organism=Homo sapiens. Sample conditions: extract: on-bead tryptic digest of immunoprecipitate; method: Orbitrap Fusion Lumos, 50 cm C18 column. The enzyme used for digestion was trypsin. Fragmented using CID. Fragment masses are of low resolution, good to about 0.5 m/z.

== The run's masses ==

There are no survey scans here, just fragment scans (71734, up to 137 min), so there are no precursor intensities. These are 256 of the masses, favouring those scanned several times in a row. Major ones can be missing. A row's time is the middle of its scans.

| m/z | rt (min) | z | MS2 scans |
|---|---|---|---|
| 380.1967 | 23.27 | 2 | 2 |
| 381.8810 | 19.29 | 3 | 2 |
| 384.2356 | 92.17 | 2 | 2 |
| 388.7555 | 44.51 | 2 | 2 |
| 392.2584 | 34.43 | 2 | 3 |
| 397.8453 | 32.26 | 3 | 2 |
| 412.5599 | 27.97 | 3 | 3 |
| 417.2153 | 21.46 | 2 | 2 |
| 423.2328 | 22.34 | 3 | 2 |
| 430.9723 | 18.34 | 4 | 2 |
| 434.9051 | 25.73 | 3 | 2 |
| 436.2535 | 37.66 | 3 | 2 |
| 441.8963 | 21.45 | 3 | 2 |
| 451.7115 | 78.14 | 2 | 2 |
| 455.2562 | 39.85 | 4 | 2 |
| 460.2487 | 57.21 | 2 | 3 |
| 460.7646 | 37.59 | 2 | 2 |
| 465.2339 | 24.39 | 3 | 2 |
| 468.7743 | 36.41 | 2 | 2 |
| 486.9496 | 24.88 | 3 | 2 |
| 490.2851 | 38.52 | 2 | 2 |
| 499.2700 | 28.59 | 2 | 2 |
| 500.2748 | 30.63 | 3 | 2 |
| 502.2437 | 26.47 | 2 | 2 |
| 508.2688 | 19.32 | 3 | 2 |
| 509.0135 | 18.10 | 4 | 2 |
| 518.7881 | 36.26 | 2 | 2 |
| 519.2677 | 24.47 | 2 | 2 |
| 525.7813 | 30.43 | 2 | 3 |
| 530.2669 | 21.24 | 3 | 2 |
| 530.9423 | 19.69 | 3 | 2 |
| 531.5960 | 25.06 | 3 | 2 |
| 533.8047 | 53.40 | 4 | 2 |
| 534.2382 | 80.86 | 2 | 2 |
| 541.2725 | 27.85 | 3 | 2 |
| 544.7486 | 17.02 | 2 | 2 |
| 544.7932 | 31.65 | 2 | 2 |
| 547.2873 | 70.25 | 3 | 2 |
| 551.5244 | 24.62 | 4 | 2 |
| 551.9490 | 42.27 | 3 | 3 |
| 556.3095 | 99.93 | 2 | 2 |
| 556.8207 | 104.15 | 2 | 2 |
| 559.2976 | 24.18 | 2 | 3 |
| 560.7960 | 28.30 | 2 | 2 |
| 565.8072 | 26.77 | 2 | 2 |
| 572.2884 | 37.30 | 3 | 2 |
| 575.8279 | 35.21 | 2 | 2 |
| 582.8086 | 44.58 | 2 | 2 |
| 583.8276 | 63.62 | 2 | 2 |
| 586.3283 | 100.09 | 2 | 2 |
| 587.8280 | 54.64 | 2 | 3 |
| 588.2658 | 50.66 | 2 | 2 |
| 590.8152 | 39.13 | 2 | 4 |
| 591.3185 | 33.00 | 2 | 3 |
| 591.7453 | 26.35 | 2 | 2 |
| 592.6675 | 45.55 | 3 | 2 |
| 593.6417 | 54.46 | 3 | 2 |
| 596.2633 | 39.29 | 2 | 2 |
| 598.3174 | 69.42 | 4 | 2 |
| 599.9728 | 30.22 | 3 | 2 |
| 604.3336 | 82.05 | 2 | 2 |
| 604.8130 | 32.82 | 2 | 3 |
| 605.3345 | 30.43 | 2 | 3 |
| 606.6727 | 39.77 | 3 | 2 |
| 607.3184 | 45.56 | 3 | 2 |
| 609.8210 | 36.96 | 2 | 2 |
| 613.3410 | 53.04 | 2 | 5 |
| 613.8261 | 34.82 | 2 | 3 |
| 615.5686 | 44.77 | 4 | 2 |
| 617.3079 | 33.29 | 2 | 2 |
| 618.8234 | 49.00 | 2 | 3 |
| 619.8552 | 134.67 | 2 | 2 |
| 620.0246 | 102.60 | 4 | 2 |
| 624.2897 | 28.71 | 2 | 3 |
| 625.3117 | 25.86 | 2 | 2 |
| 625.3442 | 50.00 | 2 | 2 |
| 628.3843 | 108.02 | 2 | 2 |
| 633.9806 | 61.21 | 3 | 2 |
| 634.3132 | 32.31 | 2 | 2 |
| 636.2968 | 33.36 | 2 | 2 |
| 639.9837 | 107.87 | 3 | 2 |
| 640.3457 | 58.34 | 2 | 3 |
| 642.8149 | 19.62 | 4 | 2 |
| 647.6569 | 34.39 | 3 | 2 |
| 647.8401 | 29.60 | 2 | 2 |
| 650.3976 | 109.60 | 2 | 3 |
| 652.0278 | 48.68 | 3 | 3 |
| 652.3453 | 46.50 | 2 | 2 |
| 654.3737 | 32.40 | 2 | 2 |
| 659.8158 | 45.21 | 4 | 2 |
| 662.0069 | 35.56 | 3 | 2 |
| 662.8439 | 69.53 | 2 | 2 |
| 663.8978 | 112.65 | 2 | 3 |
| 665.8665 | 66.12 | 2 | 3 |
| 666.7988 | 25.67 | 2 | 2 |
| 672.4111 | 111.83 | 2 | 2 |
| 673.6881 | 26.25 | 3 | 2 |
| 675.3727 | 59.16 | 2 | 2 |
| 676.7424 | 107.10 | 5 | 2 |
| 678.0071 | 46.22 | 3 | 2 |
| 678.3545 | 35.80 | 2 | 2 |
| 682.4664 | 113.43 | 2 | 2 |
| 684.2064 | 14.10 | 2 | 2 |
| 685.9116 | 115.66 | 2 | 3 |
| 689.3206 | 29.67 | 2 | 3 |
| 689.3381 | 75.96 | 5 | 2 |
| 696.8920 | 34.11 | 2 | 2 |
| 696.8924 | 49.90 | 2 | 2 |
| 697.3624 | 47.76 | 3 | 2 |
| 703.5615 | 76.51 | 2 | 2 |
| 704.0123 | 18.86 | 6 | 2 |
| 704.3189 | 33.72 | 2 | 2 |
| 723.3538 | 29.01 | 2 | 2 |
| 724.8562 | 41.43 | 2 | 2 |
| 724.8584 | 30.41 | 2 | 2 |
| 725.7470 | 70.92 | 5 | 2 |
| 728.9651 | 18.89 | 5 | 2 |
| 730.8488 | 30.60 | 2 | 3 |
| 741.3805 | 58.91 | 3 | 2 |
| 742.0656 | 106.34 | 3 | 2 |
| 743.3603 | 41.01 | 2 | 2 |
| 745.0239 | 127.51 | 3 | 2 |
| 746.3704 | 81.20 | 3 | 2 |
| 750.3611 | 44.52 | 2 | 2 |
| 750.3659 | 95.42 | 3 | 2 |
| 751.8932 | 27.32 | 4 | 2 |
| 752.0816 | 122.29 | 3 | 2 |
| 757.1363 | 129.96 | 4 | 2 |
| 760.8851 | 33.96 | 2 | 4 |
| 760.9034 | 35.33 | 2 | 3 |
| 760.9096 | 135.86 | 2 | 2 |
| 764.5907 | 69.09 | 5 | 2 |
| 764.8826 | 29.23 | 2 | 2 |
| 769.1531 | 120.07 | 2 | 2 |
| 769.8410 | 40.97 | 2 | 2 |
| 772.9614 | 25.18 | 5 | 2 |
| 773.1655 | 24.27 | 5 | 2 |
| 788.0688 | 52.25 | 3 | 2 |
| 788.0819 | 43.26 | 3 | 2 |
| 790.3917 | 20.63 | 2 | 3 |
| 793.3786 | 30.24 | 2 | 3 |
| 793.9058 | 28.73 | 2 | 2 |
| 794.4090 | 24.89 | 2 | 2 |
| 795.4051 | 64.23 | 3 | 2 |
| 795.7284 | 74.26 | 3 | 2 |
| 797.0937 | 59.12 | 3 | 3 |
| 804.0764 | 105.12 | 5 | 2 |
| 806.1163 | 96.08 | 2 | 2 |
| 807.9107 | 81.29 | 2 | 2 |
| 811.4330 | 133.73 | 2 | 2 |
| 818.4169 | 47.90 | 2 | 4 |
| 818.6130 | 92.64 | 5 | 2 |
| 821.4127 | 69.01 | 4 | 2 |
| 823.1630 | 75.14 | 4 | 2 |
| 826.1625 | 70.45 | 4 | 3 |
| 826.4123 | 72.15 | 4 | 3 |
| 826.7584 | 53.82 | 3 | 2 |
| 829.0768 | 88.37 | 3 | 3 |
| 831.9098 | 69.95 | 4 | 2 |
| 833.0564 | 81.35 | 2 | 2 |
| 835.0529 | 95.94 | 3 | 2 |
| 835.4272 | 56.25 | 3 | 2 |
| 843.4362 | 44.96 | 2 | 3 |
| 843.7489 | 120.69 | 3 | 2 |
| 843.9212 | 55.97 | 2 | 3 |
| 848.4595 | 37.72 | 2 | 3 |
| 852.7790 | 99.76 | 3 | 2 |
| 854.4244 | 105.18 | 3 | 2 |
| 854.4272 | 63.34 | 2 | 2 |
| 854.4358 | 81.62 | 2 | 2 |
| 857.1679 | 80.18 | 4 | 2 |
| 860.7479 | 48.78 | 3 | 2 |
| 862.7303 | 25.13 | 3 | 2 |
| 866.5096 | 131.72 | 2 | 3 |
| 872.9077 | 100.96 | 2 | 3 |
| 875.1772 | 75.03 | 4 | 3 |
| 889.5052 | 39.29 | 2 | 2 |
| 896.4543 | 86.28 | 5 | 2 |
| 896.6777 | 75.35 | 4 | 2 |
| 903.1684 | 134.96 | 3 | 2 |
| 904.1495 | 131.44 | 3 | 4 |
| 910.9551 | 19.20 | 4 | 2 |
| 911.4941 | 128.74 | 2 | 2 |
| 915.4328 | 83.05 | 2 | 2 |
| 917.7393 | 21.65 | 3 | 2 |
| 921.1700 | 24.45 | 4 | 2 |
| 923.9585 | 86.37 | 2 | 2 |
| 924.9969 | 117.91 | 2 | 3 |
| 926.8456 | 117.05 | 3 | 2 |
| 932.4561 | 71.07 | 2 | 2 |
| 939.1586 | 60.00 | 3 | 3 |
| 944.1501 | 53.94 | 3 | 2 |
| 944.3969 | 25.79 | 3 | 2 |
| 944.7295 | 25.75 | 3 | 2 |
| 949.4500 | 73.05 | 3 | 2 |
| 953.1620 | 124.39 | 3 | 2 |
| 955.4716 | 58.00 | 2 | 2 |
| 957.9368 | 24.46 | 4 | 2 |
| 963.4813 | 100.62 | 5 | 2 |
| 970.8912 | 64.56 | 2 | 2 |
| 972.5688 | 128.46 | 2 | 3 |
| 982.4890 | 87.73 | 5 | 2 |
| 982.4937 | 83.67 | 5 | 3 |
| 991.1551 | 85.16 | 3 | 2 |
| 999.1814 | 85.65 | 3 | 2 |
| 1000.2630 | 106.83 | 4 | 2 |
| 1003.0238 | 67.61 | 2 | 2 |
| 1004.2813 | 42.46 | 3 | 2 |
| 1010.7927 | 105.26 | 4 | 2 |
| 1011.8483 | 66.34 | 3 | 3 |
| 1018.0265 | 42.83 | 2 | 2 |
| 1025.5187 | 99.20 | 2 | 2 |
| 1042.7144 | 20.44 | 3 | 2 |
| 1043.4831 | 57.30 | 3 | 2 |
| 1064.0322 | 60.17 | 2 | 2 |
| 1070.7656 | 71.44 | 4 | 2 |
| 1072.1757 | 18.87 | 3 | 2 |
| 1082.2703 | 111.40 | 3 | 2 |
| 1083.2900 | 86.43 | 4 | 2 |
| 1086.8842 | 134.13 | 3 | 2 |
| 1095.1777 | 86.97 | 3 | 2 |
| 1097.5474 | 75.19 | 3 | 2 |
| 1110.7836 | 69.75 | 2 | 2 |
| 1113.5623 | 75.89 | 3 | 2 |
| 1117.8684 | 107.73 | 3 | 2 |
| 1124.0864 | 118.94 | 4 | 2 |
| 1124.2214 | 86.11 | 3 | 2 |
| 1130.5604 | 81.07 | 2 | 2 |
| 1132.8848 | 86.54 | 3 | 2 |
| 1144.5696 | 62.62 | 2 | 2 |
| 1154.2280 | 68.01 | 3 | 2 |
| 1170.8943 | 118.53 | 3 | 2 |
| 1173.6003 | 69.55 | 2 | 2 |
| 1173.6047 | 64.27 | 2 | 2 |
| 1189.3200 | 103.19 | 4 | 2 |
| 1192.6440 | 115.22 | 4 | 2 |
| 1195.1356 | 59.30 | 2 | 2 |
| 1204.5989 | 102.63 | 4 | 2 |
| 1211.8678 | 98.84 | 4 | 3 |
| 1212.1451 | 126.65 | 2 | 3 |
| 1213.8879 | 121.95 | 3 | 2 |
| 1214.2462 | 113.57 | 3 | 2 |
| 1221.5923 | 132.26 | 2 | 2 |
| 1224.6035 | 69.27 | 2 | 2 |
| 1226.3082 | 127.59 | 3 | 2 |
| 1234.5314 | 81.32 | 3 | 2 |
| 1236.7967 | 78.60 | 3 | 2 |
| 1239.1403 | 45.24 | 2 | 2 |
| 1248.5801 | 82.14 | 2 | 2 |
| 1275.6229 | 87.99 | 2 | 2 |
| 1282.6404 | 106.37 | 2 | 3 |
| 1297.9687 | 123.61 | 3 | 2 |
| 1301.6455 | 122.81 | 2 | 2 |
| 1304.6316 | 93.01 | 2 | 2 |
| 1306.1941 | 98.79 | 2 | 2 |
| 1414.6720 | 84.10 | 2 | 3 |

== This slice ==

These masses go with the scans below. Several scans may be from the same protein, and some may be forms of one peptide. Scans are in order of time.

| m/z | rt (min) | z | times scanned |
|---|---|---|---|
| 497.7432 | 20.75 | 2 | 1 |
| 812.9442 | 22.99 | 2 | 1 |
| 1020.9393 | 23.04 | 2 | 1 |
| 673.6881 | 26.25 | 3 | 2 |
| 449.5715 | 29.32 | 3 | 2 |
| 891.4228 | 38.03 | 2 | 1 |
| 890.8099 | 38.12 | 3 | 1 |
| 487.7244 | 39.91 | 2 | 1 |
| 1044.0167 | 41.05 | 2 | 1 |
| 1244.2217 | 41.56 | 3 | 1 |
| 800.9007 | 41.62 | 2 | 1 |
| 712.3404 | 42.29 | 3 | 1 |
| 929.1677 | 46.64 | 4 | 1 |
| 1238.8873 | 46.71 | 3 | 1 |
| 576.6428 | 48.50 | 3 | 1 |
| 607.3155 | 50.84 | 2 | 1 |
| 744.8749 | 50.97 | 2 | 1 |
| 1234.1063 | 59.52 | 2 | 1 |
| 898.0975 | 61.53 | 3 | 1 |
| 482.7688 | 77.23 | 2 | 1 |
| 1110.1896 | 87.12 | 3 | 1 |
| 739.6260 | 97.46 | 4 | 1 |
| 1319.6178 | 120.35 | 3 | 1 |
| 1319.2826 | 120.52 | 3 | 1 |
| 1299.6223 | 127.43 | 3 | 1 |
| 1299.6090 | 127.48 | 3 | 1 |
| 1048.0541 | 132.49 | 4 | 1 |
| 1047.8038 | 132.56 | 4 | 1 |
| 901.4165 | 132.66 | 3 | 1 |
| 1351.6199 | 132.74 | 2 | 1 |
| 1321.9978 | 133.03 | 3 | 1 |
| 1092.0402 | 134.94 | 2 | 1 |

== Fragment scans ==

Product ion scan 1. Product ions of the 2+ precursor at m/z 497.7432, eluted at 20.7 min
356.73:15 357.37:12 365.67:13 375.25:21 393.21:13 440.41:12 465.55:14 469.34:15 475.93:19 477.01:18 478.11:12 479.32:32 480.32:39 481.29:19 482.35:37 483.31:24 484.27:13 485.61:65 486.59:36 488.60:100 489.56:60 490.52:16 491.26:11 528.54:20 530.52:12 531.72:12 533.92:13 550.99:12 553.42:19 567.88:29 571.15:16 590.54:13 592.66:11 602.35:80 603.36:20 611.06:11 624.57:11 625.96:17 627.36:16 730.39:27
Peak identities: 375.25 is b3-H2O; 393.21 is b3; 488.60 is precursor-H2O 2+; 602.35 is y5; 603.36 is y5 13C; 730.39 is y6
Rank 1: YTQPNICR, 85%
Protein: DNA replication licensing factor MCM6 (MCM6, Q14566)

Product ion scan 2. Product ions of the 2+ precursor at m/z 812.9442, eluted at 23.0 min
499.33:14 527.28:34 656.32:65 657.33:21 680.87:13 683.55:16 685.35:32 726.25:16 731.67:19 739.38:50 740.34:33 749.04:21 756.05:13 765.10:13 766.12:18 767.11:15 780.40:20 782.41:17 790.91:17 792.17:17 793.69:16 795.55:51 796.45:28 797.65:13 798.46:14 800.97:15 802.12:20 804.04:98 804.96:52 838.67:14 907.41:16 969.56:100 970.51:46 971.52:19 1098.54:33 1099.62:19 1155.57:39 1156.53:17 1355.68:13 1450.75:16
Peak identities: 499.33 is a4; 527.28 is b4; 656.32 is b5; 804.04 is precursor-H2O 2+; 969.56 is y9; 970.51 is y9 13C; 1098.54 is y10; 1099.62 is y10 13C; 1355.68 is y12; 1450.75 is b13
Rank 1: LRQEEPQSLQAAVR, 90%
Protein: Protein PML (PML, P29590)

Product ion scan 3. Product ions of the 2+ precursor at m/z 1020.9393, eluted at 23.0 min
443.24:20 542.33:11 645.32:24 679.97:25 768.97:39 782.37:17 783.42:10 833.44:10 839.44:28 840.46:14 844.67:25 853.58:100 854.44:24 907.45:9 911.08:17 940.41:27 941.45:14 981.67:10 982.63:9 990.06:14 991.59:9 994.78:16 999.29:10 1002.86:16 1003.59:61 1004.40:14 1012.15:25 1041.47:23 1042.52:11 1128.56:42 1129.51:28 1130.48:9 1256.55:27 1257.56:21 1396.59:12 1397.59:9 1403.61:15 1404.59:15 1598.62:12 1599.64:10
Peak identities: 443.24 is y3; 542.33 is y4; 645.32 is y5; 782.37 is y6; 783.42 is y6 13C; 839.44 is y7; 840.46 is y7 13C; 853.58 is y16 2+; 911.08 is y17 2+; 940.41 is y8; 941.45 is y8 13C; 1012.15 is precursor-H2O 2+; 1041.47 is y9; 1042.52 is y9 13C; 1128.56 is y10; 1129.51 is y10 13C; 1256.55 is y11; 1257.56 is y11 13C; 1396.59 is b14; 1397.59 is b14 13C; 1403.61 is y12; 1404.59 is y12 13C; 1598.62 is b16; 1599.64 is b16 13C
Rank 1: YGDGGSTFQSTTGHCVHMR, 90%
Protein: Heterogeneous nuclear ribonucleoprotein H (HNRNPH1, P31943)

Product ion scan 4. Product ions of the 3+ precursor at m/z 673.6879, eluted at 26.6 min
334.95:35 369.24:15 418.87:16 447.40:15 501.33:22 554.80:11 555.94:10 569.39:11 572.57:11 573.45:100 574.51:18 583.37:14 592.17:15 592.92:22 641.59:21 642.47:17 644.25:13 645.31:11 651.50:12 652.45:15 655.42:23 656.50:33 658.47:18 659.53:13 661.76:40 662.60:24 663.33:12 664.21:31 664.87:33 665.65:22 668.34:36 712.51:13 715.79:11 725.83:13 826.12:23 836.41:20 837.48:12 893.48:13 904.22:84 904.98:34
Peak identities: 334.95 is y6 2+; 369.24 is y3; 418.87 is y8 2+; 447.40 is y9 2+; 554.80 is b11-H2O 2+; 569.39 is b5; 592.17 is b12 2+; 668.34 is y6; 725.83 is y15 2+; 826.12 is b17 2+; 836.41 is y8; 837.48 is y8 13C; 893.48 is y9; 904.22 is y18 2+
Rank 1: IVAERPGTNSTGPAPMAPPR, 90%
Protein: Transcription intermediary factor 1-beta (TRIM28, Q13263)

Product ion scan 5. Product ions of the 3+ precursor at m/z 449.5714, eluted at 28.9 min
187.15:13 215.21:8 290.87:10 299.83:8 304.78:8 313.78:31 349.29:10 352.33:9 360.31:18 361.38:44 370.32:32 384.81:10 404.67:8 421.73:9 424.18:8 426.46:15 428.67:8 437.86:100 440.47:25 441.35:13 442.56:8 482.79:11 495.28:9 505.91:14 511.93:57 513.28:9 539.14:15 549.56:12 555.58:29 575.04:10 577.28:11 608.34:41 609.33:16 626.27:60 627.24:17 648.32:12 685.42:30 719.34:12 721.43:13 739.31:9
Peak identities: 304.78 is b5 2+ or y5-H2O 2+; 313.78 is y5 2+; 352.33 is b6-H2O 2+; 361.38 is b6 2+; 370.32 is y6 2+; 404.67 is b7 2+; 440.47 is b8 2+; 495.28 is b4; 539.14 is y4; 608.34 is b5; 609.33 is b5 13C; 626.27 is y5; 627.24 is y5 13C; 721.43 is b6; 739.31 is y6
Rank 1: SFMELLSAHRR, 35%
Protein: Protein PML (PML, P29590), if the peptide is right

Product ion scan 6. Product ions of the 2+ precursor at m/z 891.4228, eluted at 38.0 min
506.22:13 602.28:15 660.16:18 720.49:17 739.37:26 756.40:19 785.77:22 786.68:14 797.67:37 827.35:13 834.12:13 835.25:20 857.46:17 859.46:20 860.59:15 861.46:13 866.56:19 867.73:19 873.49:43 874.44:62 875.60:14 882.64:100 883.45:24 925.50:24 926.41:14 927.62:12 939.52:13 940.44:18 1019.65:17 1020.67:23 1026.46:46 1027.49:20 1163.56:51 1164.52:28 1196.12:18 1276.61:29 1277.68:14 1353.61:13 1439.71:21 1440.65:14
Peak identities: 506.22 is b4; 602.28 is b5-NH3; 720.49 is y12 2+; 739.37 is y6 or b6-NH3; 756.40 is b6; 857.46 is b7; 882.64 is precursor-H2O 2+; 925.50 is y8; 1026.46 is y9; 1027.49 is y9 13C; 1163.56 is y10; 1164.52 is y10 13C; 1276.61 is y11; 1277.68 is y11 13C; 1439.71 is y12; 1440.65 is y12 13C
Rank 1: NPMYIHTSVSQDFSR, 99%
Protein: Sex comb on midleg-like protein 2 (SCML2, Q9UQR0)

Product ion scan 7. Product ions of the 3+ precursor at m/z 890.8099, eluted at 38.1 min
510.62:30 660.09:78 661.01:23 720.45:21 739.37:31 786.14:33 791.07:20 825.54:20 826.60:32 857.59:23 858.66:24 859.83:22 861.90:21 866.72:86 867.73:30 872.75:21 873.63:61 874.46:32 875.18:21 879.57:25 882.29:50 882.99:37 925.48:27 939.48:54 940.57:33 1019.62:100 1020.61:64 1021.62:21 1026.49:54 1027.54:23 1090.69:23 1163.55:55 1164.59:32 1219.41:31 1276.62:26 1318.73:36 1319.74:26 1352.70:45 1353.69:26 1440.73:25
Peak identities: 510.62 is y10 2+; 660.09 is y13 2+; 791.07 is b16 2+; 825.54 is y8; 826.60 is b17 2+; 857.59 is y18-H2O 2+; 866.72 is y18 2+; 875.18 is b18 2+; 939.48 is b9; 940.57 is b9 13C; 1019.62 is y10; 1020.61 is y10 13C; 1026.49 is b10; 1027.54 is b10 13C; 1090.69 is y11; 1219.41 is b25 2+; 1318.73 is y13; 1319.74 is y13 13C; 1352.70 is b14; 1353.69 is b14 13C
Rank 1: IVAERPGTN[+0.9840]STGPAPMAPPRAPGPLSK, 85%
Protein: Transcription intermediary factor 1-beta (TRIM28, Q13263)

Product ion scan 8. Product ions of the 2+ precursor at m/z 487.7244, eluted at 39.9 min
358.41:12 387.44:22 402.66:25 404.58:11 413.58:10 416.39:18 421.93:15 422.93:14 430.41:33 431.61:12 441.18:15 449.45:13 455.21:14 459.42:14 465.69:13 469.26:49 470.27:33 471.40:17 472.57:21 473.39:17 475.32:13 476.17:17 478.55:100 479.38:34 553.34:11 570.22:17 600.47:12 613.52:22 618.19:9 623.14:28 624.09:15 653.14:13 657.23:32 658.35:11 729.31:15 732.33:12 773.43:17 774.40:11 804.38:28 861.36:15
Peak identities: 402.66 is y6 2+; 441.18 is y3; 478.55 is precursor-H2O 2+; 570.22 is y4; 657.23 is y5; 658.35 is y5 13C; 804.38 is y6; 861.36 is y7
Rank 1: LGFSEYCR, 90%
Protein: DNA replication licensing factor MCM6 (MCM6, Q14566)

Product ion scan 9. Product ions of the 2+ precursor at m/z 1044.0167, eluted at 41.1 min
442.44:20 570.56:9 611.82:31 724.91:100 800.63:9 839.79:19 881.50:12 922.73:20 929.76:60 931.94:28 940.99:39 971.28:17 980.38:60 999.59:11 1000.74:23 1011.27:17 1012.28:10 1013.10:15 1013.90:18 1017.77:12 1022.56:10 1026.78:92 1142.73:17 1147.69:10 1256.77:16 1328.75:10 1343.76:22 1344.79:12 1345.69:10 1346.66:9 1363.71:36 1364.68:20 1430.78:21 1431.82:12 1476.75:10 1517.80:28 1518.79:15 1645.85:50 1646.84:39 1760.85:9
Peak identities: 442.44 is b4; 570.56 is b6; 611.82 is y5; 724.91 is y6; 839.79 is y7; 922.73 is y8-H2O or y18-H2O 2+; 940.99 is y8; 971.28 is y19-H2O 2+; 980.38 is y19 2+; 1022.56 is y9-NH3; 1142.73 is y10; 1147.69 is b12; 1256.77 is y11; 1343.76 is y12; 1344.79 is y12 13C; 1363.71 is b14; 1364.68 is b14 13C; 1430.78 is y13; 1431.82 is y13 13C; 1476.75 is b15; 1517.80 is y14; 1518.79 is y14 13C; 1645.85 is y16; 1646.84 is y16 13C; 1760.85 is y17
Rank 1: KPTDGASSSNCVTDISHLVR, 90%
Protein: Nuclear autoantigenic sperm protein (NASP, P49321)

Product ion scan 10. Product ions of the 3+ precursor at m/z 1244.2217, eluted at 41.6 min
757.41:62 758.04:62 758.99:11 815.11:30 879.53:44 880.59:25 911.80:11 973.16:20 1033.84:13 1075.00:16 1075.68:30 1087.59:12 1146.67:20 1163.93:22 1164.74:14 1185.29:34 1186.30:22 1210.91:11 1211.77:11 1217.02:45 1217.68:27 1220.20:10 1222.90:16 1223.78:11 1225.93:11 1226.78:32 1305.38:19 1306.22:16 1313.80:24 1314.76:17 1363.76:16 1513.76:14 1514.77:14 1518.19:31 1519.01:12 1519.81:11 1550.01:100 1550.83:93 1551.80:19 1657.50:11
Peak identities: 757.41 is y14 2+; 815.11 is y15 2+; 879.53 is y8; 880.59 is y8 13C; 973.16 is y19 2+; 1033.84 is y29 3+; 1075.00 is y21 2+; 1185.29 is y23 2+; 1313.80 is y25 2+; 1513.76 is y14; 1514.77 is y14 13C; 1550.01 is y29 2+; 1657.50 is y31 2+
Rank 1: QGSGSSQPM[+15.9949]EVQEGYGFGSGDDPYSSAEPHVSGVKR with an M+1 precursor, 90%
Protein: Transcription intermediary factor 1-beta (TRIM28, Q13263)

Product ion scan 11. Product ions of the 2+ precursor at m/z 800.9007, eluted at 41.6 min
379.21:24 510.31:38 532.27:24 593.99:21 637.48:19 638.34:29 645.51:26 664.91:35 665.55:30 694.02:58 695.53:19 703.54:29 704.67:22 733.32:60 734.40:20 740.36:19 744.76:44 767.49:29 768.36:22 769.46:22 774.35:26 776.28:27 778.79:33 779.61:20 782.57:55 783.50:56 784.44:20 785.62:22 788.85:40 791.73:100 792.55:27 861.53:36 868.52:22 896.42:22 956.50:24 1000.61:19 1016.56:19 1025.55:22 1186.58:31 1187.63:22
Peak identities: 379.21 is y3; 593.99 is y11 2+; 637.48 is y12 2+; 733.32 is y7; 734.40 is y7 13C; 740.36 is b7; 744.76 is y14 2+; 791.73 is precursor-H2O 2+; 861.53 is y8; 868.52 is b8; 956.50 is y9-H2O; 1186.58 is y11; 1187.63 is y11 13C
Rank 1: LVDSPDIQPVGTCEK, 90%
Protein: Sex comb on midleg-like protein 2 (SCML2, Q9UQR0)

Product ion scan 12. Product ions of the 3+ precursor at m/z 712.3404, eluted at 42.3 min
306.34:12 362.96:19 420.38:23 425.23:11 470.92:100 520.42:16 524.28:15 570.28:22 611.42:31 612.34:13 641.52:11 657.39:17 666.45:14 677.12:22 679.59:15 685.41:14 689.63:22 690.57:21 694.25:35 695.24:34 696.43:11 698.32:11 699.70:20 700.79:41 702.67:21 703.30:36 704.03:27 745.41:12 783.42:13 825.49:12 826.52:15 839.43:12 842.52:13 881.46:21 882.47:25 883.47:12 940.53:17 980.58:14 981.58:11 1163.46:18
Peak identities: 306.34 is y5 2+; 362.96 is y6 2+; 420.38 is y7 2+; 425.23 is b4-NH3; 470.92 is y8 2+; 520.42 is y9 2+; 524.28 is y4; 570.28 is b6; 611.42 is y5; 612.34 is y5 13C; 657.39 is b7; 783.42 is y14 2+; 839.43 is y7; 940.53 is y8
Rank 1: KPTDGASSSNC[+47.9847]VTDISHLVR, 35%
Protein: Nuclear autoantigenic sperm protein (NASP, P49321), if the peptide is right

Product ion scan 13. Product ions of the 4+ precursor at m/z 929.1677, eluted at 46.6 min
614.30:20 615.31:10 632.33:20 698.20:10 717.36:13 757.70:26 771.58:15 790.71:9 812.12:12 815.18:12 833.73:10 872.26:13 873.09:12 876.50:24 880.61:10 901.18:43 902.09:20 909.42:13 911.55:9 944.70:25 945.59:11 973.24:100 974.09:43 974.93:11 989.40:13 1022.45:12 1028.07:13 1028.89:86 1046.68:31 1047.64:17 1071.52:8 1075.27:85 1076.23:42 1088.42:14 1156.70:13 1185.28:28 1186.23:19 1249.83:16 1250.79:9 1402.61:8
Peak identities: 614.30 is b7-H2O; 615.31 is b7-H2O 13C; 632.33 is b7; 698.20 is y20 3+; 717.36 is y21 3+; 771.58 is y22 3+; 790.71 is y23 3+; 815.18 is y15 2+; 833.73 is y24 3+; 901.18 is y17 2+; 909.42 is y26 3+; 944.70 is y18 2+; 973.24 is y19 2+; 989.40 is b10; 1046.68 is y20 2+; 1071.52 is b11-NH3; 1075.27 is y21 2+; 1088.42 is b11; 1156.70 is y22 2+; 1185.28 is y23 2+; 1249.83 is y24 2+; 1402.61 is b14
Rank 1: QGSGSSQPMEVQEGYGFGSGDDPYSSAEPHVSGVKR, 90%
Protein: Transcription intermediary factor 1-beta (TRIM28, Q13263)

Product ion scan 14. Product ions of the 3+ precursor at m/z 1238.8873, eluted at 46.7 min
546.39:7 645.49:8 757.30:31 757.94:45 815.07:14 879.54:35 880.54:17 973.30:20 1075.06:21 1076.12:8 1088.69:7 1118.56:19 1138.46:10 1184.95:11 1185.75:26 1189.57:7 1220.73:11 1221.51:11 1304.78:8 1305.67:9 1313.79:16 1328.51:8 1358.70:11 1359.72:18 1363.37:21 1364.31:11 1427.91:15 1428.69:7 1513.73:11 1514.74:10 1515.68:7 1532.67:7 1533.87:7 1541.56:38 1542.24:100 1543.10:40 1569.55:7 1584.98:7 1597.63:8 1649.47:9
Peak identities: 546.39 is y5; 645.49 is y6; 757.30 is y14 2+; 815.07 is y15 2+; 879.54 is y8; 880.54 is y8 13C; 973.30 is y19 2+; 1075.06 is y21 2+; 1088.69 is b11; 1184.95 is y23 2+; 1304.78 is y25-H2O 2+; 1313.79 is y25 2+; 1328.51 is b13-NH3; 1363.37 is y26 2+; 1427.91 is y27 2+; 1513.73 is y14; 1514.74 is y14 13C; 1532.67 is y29-H2O 2+; 1541.56 is y29 2+; 1584.98 is b31 2+; 1649.47 is y31 2+
Rank 1: QGSGSSQPMEVQEGYGFGSGDDPYSSAEPHVSGVKR with an M+1 precursor, 85%
Protein: Transcription intermediary factor 1-beta (TRIM28, Q13263)

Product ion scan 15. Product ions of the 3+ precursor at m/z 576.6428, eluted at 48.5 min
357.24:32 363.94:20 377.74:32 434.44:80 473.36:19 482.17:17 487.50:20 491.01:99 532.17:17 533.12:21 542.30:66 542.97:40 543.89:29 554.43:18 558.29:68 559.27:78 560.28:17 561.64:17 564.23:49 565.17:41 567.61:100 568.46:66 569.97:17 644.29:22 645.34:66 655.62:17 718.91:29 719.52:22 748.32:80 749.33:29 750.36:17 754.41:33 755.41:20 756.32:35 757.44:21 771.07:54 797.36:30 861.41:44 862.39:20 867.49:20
Peak identities: 377.74 is b7 2+; 434.44 is b8 2+; 473.36 is y5; 491.01 is b9 2+; 542.30 is b10 2+; 645.34 is y7; 748.32 is y8; 749.33 is y8 13C; 754.41 is b7; 755.41 is b7 13C; 756.32 is b15 2+; 861.41 is y9; 862.39 is y9 13C; 867.49 is b8
Rank 1: VRGDINVLLCGDPGTAK, 90%
Protein: DNA replication licensing factor MCM2 (MCM2, P49736)

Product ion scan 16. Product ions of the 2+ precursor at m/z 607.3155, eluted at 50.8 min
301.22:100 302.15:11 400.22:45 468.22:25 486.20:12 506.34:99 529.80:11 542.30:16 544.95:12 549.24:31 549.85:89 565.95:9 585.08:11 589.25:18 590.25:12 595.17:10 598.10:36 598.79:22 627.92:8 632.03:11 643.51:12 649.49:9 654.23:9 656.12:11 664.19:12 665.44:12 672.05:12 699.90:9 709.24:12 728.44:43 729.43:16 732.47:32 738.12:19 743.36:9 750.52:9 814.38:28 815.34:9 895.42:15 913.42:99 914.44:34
Peak identities: 301.22 is y3; 400.22 is y4; 468.22 is b5-H2O; 486.20 is b5; 506.34 is y10 2+; 542.30 is y6; 549.85 is y11 2+; 598.10 is precursor-H2O 2+; 654.23 is b6-H2O; 728.44 is y7; 729.43 is y7 13C; 743.36 is b7; 814.38 is b8; 815.34 is b8 13C; 895.42 is b9-H2O; 913.42 is b9
Rank 1: DSPSVWAAVPGK, 99%
Protein: Profilin-1 (PFN1, P07737)

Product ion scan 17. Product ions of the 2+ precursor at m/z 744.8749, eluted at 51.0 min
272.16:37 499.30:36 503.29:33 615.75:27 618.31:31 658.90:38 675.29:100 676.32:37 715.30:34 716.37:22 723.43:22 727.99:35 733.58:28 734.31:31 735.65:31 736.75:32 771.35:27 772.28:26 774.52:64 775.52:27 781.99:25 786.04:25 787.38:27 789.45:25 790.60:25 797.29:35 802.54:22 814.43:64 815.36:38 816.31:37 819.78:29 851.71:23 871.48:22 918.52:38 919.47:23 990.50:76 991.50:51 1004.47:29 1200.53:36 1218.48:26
Peak identities: 499.30 is b5; 503.29 is y5; 618.31 is y6; 658.90 is y13 2+; 675.29 is y7; 676.32 is y7 13C; 715.30 is b7; 735.65 is precursor-H2O 2+; 774.52 is y8; 775.52 is y8 13C; 814.43 is b8; 815.36 is b8 13C; 871.48 is b9; 990.50 is y10; 991.50 is y10 13C
Rank 1: GDINVCIVGDPSTAK, 90%
Protein: DNA replication licensing factor MCM6 (MCM6, Q14566)

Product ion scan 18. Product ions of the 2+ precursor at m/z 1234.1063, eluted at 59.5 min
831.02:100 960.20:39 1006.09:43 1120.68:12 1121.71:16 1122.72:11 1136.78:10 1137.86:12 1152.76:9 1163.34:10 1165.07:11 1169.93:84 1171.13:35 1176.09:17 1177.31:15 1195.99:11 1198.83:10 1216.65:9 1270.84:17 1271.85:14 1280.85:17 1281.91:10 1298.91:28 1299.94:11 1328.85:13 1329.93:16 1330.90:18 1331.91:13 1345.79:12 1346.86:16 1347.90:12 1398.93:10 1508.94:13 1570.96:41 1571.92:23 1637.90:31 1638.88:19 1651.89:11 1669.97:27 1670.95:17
Peak identities: 1152.76 is y10-NH3; 1169.93 is y10; 1270.84 is y11; 1271.85 is y11 13C; 1398.93 is y12; 1508.94 is b16; 1570.96 is y14; 1571.92 is y14 13C; 1637.90 is b17; 1638.88 is b17 13C; 1669.97 is y15; 1670.95 is y15 13C
Rank 1: DGAVN[+0.9840]GPSVVGDQTPIEPQTSIER, 65%
Protein: Nuclear autoantigenic sperm protein (NASP, P49321), if the peptide is right

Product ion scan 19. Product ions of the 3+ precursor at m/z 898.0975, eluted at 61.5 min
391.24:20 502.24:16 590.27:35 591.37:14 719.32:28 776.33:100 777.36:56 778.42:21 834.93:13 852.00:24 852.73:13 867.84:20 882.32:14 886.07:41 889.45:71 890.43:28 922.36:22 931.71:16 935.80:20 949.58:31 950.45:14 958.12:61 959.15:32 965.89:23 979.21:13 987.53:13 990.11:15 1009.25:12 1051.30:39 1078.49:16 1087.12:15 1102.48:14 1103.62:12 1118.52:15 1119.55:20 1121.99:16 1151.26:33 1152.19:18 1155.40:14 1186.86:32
Peak identities: no assignments
Rank 1: no reliable match

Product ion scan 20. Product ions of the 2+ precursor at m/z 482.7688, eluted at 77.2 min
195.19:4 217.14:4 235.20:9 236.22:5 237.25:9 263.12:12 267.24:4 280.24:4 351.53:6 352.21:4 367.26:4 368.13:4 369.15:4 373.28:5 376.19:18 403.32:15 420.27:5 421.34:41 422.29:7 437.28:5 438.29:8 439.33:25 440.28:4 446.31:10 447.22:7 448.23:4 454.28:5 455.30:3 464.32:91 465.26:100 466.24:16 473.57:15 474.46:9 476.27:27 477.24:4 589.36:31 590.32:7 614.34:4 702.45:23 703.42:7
Peak identities: 235.20 is a2; 263.12 is b2; 373.28 is y3; 376.19 is b3; 476.27 is y4; 477.24 is y4 13C; 589.36 is y5; 590.32 is y5 13C; 702.45 is y6; 703.42 is y6 13C
Rank 1: FDILCVVR, 90%
Protein: DNA replication licensing factor MCM2 (MCM2, P49736)

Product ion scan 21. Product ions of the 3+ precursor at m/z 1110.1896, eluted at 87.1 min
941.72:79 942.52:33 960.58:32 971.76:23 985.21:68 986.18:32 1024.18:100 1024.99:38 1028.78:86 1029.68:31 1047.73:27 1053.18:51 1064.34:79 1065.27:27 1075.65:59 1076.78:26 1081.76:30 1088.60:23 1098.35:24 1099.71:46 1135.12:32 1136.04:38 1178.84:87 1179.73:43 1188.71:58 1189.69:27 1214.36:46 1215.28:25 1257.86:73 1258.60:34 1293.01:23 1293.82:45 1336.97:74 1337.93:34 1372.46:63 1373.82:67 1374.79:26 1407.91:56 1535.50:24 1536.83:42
Peak identities: 941.72 is y19 2+; 985.21 is y20 2+; 1028.78 is y21 2+; 1047.73 is y35 3+; 1064.34 is y22 2+; 1099.71 is y23 2+; 1135.12 is y24 2+; 1178.84 is y25 2+; 1214.36 is y26 2+; 1257.86 is y27 2+; 1293.01 is y28 2+; 1336.97 is y29 2+; 1372.46 is y30 2+; 1407.91 is y31 2+; 1535.50 is y34 2+
Rank 1: STAPSAAASASASAAASSPAGGGAEALELLEHCGVCR, 90%
Protein: Transcription intermediary factor 1-beta (TRIM28, Q13263)

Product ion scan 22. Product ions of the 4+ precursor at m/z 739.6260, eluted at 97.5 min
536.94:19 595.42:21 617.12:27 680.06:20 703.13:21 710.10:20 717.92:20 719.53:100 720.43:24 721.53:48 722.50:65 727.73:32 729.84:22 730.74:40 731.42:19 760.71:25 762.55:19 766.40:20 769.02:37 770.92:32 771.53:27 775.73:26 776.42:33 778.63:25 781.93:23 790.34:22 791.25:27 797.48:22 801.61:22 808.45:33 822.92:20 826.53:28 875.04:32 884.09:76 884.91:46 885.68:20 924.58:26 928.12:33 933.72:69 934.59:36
Peak identities: 595.42 is b10 2+; 719.53 is y12 2+; 826.53 is y14 2+; 884.09 is y15 2+; 928.12 is b24 3+; 933.72 is y16 2+
Rank 1: VKEYQVETIVDTLCTNMLSDKEQLR, 90%
Protein: Cullin-associated NEDD8-dissociated protein 1 (CAND1, Q86VP6)

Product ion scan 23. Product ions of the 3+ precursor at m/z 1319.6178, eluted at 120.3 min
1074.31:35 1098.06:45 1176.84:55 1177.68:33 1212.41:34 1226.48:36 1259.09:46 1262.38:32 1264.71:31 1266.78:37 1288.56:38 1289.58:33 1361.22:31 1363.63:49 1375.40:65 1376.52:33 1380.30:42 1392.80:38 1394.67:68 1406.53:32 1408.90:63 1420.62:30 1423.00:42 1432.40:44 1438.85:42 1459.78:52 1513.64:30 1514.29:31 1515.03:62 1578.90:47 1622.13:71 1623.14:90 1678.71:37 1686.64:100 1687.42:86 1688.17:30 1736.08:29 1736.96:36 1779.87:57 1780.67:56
Peak identities: 1226.48 is y20 2+; 1262.38 is y21 2+; 1288.56 is y10; 1289.58 is y10 13C; 1514.29 is y25 2+; 1578.90 is y26 2+; 1622.13 is y27 2+; 1686.64 is y28 2+; 1736.08 is y29 2+; 1779.87 is y30 2+
Rank 1: LGEVSVESENYVQAVEEFQSCLN[+0.9840]LQEQYLEAHDR, 25% / LGEVSVESENYVQAVEEFQ[+0.9840]SCLNLQEQYLEAHDR, 20% / LGEVSVESENYVQAVEEFQSCLNLQEQ[+0.9840]YLEAHDR, 15% / LGEVSVESENYVQAVEEFQSCLNLQ[+0.9840]EQYLEAHDR, 10%
The doubt is over which residue is modified.
Protein: Nuclear autoantigenic sperm protein (NASP, P49321), if the peptide is right

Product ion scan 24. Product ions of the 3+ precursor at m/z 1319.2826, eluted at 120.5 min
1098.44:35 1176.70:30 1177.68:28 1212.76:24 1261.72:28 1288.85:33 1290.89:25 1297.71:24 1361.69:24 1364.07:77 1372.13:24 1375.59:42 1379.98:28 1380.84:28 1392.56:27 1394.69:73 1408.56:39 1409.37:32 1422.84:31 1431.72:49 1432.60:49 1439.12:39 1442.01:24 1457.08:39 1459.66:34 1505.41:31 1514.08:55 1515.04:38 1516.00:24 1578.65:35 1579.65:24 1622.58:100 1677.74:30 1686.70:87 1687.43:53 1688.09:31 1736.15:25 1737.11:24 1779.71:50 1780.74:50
Peak identities: 1176.70 is y19 2+; 1261.72 is y21 2+; 1375.59 is y23 2+; 1457.08 is y24 2+; 1514.08 is y25 2+; 1578.65 is y26 2+; 1686.70 is y28 2+; 1736.15 is y29 2+; 1779.71 is y30 2+
Rank 1: LGEVSVESENYVQAVEEFQSCLNLQEQYLEAHDR, 90%
Protein: Nuclear autoantigenic sperm protein (NASP, P49321)

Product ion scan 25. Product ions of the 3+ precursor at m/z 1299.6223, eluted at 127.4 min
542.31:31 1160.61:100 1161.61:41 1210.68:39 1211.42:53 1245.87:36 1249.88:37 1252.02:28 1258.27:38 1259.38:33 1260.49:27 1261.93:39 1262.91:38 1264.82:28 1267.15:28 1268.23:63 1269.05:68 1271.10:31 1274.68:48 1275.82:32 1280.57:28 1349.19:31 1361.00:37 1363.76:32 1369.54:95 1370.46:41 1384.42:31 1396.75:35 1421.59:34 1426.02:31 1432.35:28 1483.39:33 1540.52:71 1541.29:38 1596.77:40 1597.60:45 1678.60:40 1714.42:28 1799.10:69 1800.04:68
Peak identities: 542.31 is y6 or b5; 1160.61 is b10; 1161.61 is b10 13C; 1210.68 is y24 2+; 1268.23 is y25 2+; 1369.54 is y27 2+; 1426.02 is y28 2+; 1540.52 is y30 2+; 1596.77 is y31 2+; 1678.60 is y32 2+ or b31 2+; 1799.10 is b34 2+
Rank 1: [+42.0106]-AGWNAYIDNLMADGTCQDAAIVGYKDSPSVWAAVPGK, 90%
Protein: Profilin-1 (PFN1, P07737)

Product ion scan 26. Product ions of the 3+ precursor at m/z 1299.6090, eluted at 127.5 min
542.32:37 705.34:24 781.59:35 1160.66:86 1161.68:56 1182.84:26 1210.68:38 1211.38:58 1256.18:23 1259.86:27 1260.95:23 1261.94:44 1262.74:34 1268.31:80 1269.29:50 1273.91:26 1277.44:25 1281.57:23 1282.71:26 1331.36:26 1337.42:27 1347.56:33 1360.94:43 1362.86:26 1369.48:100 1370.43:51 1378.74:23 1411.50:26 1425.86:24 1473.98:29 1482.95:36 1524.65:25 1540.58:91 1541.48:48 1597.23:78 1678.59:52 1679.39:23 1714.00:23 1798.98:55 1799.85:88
The same precursor as scan 25 and at about the same time. The peaks in common include scan 25's b10, b34 2+, y24 2+, y25 2+, y27 2+, y28 2+, y30 2+ and y31 2+.
Peak identities: 542.32 is y6 or b5; 705.34 is b6; 781.59 is y15 2+; 1160.66 is b10; 1161.68 is b10 13C; 1210.68 is y24 2+; 1256.18 is y36-H2O 3+; 1268.31 is y25 2+; 1362.86 is b12; 1369.48 is y27 2+; 1425.86 is y28 2+; 1473.98 is y29-H2O 2+; 1482.95 is y29 2+; 1540.58 is y30 2+; 1597.23 is y31 2+; 1678.59 is y32 2+ or b31 2+; 1714.00 is b32 2+ or y33 2+; 1798.98 is b34 2+
Rank 1: [+42.0106]-AGWNAYIDNLMADGTCQDAAIVGYKDSPSVWAAVPGK, 90%
Protein: Profilin-1 (PFN1, P07737)

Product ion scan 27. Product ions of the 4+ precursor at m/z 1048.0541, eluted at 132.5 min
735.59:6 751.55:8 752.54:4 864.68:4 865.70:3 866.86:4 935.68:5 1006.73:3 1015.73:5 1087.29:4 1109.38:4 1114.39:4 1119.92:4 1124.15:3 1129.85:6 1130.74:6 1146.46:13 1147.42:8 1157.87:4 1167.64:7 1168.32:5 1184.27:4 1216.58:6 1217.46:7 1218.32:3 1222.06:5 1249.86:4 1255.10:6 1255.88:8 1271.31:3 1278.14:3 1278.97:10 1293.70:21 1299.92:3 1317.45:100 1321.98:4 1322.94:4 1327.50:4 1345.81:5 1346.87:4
Peak identities: 735.59 is b8-H2O; 751.55 is y6; 752.54 is y6 13C; 864.68 is y7; 935.68 is y8; 1006.73 is y9; 1119.92 is y10; 1157.87 is b22 2+; 1321.98 is b25 2+; 1345.81 is y12; 1346.87 is y12 13C
Rank 1: AVAALLTIPEAEKSPLMSEFQSQISSNPELAAIFESIQK with an M+1 precursor, 90%
Protein: Cullin-associated NEDD8-dissociated protein 1 (CAND1, Q86VP6)

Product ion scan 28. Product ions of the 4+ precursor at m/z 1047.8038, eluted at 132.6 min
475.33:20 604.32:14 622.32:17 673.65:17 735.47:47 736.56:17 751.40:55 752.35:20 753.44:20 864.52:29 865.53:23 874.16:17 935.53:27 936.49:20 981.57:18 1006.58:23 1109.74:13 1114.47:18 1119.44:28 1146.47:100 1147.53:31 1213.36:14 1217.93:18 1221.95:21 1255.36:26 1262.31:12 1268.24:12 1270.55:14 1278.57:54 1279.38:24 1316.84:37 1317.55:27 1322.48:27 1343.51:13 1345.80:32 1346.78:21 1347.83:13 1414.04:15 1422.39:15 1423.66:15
Peak identities: 475.33 is y4; 604.32 is y5; 622.32 is b7-H2O; 673.65 is y12 2+; 735.47 is b8-H2O; 736.56 is b8-H2O 13C; 751.40 is y6; 752.35 is y6 13C; 864.52 is y7; 874.16 is y16 2+; 935.53 is y8; 936.49 is y8 13C; 981.57 is y18 2+; 1006.58 is y9; 1114.47 is b21 2+; 1119.44 is y20 2+; 1221.95 is b23 2+; 1255.36 is y34 3+; 1278.57 is b24 2+; 1316.84 is y36 3+; 1345.80 is y12; 1346.78 is y12 13C; 1422.39 is b27 2+
Rank 1: AVAALLTIPEAEKSPLMSEFQSQISSNPELAAIFESIQK, 90%
Protein: Cullin-associated NEDD8-dissociated protein 1 (CAND1, Q86VP6)

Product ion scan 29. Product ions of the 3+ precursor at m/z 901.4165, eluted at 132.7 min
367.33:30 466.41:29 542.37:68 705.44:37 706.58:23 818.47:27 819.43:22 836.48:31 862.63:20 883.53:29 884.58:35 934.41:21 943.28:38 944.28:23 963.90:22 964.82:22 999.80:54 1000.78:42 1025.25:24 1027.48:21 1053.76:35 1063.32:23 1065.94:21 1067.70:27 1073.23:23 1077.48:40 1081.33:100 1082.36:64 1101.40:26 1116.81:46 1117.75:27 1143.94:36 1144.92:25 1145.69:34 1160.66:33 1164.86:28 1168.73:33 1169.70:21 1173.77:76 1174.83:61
Compared with scan 26, this peptide measures about 1194.58 Da lighter. Recurring here: that scan's b6 and b10. Moved by the same mass, divided by the ion's charge: scan 26's y30 2+ to 943.28 (y18 2+ here), y31 2+ to 999.80 (y19 2+ here).
Peak identities: 367.33 is y3; 466.41 is y4; 542.37 is b5; 705.44 is b6; 818.47 is b7 or b15 2+; 836.48 is y8; 943.28 is y18 2+; 964.82 is y9; 999.80 is y19 2+; 1053.76 is b20-H2O 2+; 1067.70 is y10; 1081.33 is y20 2+; 1116.81 is y21 2+; 1160.66 is b10; 1164.86 is y22-H2O 2+; 1168.73 is y11; 1169.70 is y11 13C; 1173.77 is y22 2+
Rank 1: [+42.0106]-AGWNAYIDNLMADGTCQDAAIVGYK, 90%
Protein: Profilin-1 (PFN1, P07737)

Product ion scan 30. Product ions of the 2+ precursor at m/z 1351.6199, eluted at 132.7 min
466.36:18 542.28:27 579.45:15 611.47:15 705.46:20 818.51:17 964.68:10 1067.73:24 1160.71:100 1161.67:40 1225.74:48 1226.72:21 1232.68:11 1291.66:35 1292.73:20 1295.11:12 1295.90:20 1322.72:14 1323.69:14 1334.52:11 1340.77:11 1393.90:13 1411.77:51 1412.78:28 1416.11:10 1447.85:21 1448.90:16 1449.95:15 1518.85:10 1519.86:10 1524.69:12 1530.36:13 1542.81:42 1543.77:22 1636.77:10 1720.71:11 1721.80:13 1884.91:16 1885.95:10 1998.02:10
Same neutral mass as scan 29, in a different charge state and at about the same time. Recurring here: scan 29's b5, b6, b10, y4, y9 and y10.
Peak identities: 466.36 is y4; 542.28 is b5; 579.45 is y5; 705.46 is b6; 818.51 is b7; 964.68 is y9; 1067.73 is y10; 1160.71 is b10; 1161.67 is b10 13C; 1225.74 is y12; 1226.72 is y12 13C; 1291.66 is b11; 1292.73 is b11 13C; 1295.11 is y24 2+; 1322.72 is y13-H2O; 1340.77 is y13; 1411.77 is y14; 1412.78 is y14 13C; 1524.69 is y15-H2O; 1542.81 is y15; 1543.77 is y15 13C; 1721.80 is b16-NH3; 1884.91 is y18; 1885.95 is y18 13C; 1998.02 is y19
Rank 1: [+42.0106]-AGWNAYIDNLMADGTCQDAAIVGYK, 90%
Protein: Profilin-1 (PFN1, P07737)

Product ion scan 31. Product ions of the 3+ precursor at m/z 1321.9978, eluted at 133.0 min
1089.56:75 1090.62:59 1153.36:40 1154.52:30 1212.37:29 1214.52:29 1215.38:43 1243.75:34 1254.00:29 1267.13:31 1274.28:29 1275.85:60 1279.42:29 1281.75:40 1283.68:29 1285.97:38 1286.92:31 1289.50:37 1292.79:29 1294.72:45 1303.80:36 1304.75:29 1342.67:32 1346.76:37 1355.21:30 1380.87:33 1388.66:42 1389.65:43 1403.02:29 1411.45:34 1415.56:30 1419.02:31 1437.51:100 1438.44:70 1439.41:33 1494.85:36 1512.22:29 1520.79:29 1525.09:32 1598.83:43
Peak identities: 1089.56 is b10; 1090.62 is b10 13C; 1214.52 is y22 2+; 1388.66 is y12; 1389.65 is y12 13C; 1437.51 is y26 2+; 1598.83 is y14
Rank 1: RVNSDCDSVLPSNFLLGGNIFDPLNLNSLLDEEVSR with an M+2 precursor, 55%
Protein: 7SK snRNA methylphosphate capping enzyme (MEPCE, Q7L2J0), if the peptide is right

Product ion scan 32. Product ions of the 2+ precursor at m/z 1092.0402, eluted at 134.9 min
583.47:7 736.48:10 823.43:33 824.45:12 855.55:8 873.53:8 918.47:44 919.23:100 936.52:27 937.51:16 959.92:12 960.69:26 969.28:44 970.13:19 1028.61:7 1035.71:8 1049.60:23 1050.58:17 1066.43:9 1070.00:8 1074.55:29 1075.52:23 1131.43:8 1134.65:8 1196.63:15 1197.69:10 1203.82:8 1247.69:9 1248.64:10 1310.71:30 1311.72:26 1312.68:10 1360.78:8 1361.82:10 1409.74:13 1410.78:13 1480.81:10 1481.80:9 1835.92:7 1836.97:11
Peak identities: 736.48 is y6; 823.43 is y7; 824.45 is y7 13C; 855.55 is b8-H2O; 873.53 is b8; 918.47 is y16 2+; 936.52 is y8; 937.51 is y8 13C; 969.28 is y17 2+; 1049.60 is y9; 1050.58 is y9 13C; 1134.65 is b10; 1196.63 is y10; 1197.69 is y10 13C; 1247.69 is b11; 1310.71 is y11; 1311.72 is y11 13C; 1360.78 is b12; 1409.74 is y12; 1410.78 is y12 13C; 1480.81 is y13; 1481.80 is y13 13C; 1835.92 is y16
Rank 1: VFTPEEAVNFILSCLEDEK, 90%
Protein: Integrin-linked kinase-associated serine/threonine phosphatase 2C (ILKAP, Q9H0C8)

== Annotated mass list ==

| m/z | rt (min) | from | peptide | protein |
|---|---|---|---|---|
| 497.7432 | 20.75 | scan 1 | YTQPNICR | MCM6 |
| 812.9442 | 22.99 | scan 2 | LRQEEPQSLQAAVR | PML |
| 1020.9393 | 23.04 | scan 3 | YGDGGSTFQSTTGHCVHMR | HNRNPH1 |
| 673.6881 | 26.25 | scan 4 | IVAERPGTNSTGPAPMAPPR | TRIM28 |
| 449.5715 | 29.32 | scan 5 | SFMELLSAHRR (only a guess) | PML, if the peptide is right |
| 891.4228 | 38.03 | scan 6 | NPMYIHTSVSQDFSR | SCML2 |
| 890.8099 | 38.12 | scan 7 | IVAERPGTN[+0.9840]STGPAPMAPPRAPGPLSK | TRIM28 |
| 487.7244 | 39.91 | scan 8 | LGFSEYCR | MCM6 |
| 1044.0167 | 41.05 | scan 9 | KPTDGASSSNCVTDISHLVR | NASP |
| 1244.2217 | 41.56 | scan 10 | QGSGSSQPM[+15.9949]EVQEGYGFGSGDDPYSSAEPHVSGVKR with an M+1 precursor | TRIM28 |
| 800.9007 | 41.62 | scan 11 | LVDSPDIQPVGTCEK | SCML2 |
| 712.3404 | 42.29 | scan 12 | KPTDGASSSNC[+47.9847]VTDISHLVR (only a guess) | NASP, if the peptide is right |
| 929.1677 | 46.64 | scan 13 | QGSGSSQPMEVQEGYGFGSGDDPYSSAEPHVSGVKR | TRIM28 |
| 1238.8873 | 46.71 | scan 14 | QGSGSSQPMEVQEGYGFGSGDDPYSSAEPHVSGVKR with an M+1 precursor | TRIM28 |
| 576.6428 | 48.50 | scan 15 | VRGDINVLLCGDPGTAK | MCM2 |
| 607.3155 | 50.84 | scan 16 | DSPSVWAAVPGK | PFN1 |
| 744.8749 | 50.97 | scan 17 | GDINVCIVGDPSTAK | MCM6 |
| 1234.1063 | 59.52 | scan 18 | DGAVN[+0.9840]GPSVVGDQTPIEPQTSIER (uncertain) | NASP, if the peptide is right |
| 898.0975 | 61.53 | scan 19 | not assigned | - |
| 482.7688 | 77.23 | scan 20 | FDILCVVR | MCM2 |
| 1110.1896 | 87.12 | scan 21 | STAPSAAASASASAAASSPAGGGAEALELLEHCGVCR | TRIM28 |
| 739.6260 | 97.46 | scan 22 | VKEYQVETIVDTLCTNMLSDKEQLR | CAND1 |
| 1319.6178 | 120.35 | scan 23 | LGEVSVESENYVQAVEEFQSCLN[+0.9840]LQEQYLEAHDR (only a guess) | NASP, if the peptide is right |
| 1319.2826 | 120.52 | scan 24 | LGEVSVESENYVQAVEEFQSCLNLQEQYLEAHDR | NASP |
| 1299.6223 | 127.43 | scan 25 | [+42.0106]-AGWNAYIDNLMADGTCQDAAIVGYKDSPSVWAAVPGK | PFN1 |
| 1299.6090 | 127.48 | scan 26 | [+42.0106]-AGWNAYIDNLMADGTCQDAAIVGYKDSPSVWAAVPGK | PFN1 |
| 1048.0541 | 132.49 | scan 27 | AVAALLTIPEAEKSPLMSEFQSQISSNPELAAIFESIQK with an M+1 precursor | CAND1 |
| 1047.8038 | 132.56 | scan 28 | AVAALLTIPEAEKSPLMSEFQSQISSNPELAAIFESIQK | CAND1 |
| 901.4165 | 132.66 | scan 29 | [+42.0106]-AGWNAYIDNLMADGTCQDAAIVGYK | PFN1 |
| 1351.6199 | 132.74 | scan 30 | [+42.0106]-AGWNAYIDNLMADGTCQDAAIVGYK | PFN1 |
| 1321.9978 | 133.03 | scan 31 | RVNSDCDSVLPSNFLLGGNIFDPLNLNSLLDEEVSR with an M+2 precursor (uncertain) | MEPCE, if the peptide is right |
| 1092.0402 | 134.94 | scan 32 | VFTPEEAVNFILSCLEDEK | ILKAP |

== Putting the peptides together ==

- Scans 1, 8 and 17: 3 peptides of DNA replication licensing factor MCM6 (MCM6, Q14566). These scans cover residues 174-181, 388-402 and 715-722 of its 821 residues.
- Scans 4, 7, 10, 13, 14 and 21: 4 peptides of Transcription intermediary factor 1-beta (TRIM28, Q13263). These scans cover residues 33-69 and 408-470 of its 835 residues.
- Scans 6 and 11: 2 peptides of Sex comb on midleg-like protein 2 (SCML2, Q9UQR0). These scans cover residues 109-123 and 561-575 of its 700 residues.
- Scans 9 and 24: 2 peptides of Nuclear autoantigenic sperm protein (NASP, P49321). These scans cover residues 548-581 and 698-717 of its 788 residues. Scans 12, 18 and 23 may belong here too.
- Scans 15 and 20: 2 peptides of DNA replication licensing factor MCM2 (MCM2, P49736). These scans cover residues 513-529 and 657-664 of its 904 residues.
- Scans 16, 25, 26, 29 and 30: 3 peptides of Profilin-1 (PFN1, P07737). These scans cover residues 2-38 of its 140 residues.
- Scans 22, 27 and 28: 2 peptides of Cullin-associated NEDD8-dissociated protein 1 (CAND1, Q86VP6). These scans cover residues 79-103 and 1179-1217 of its 1230 residues.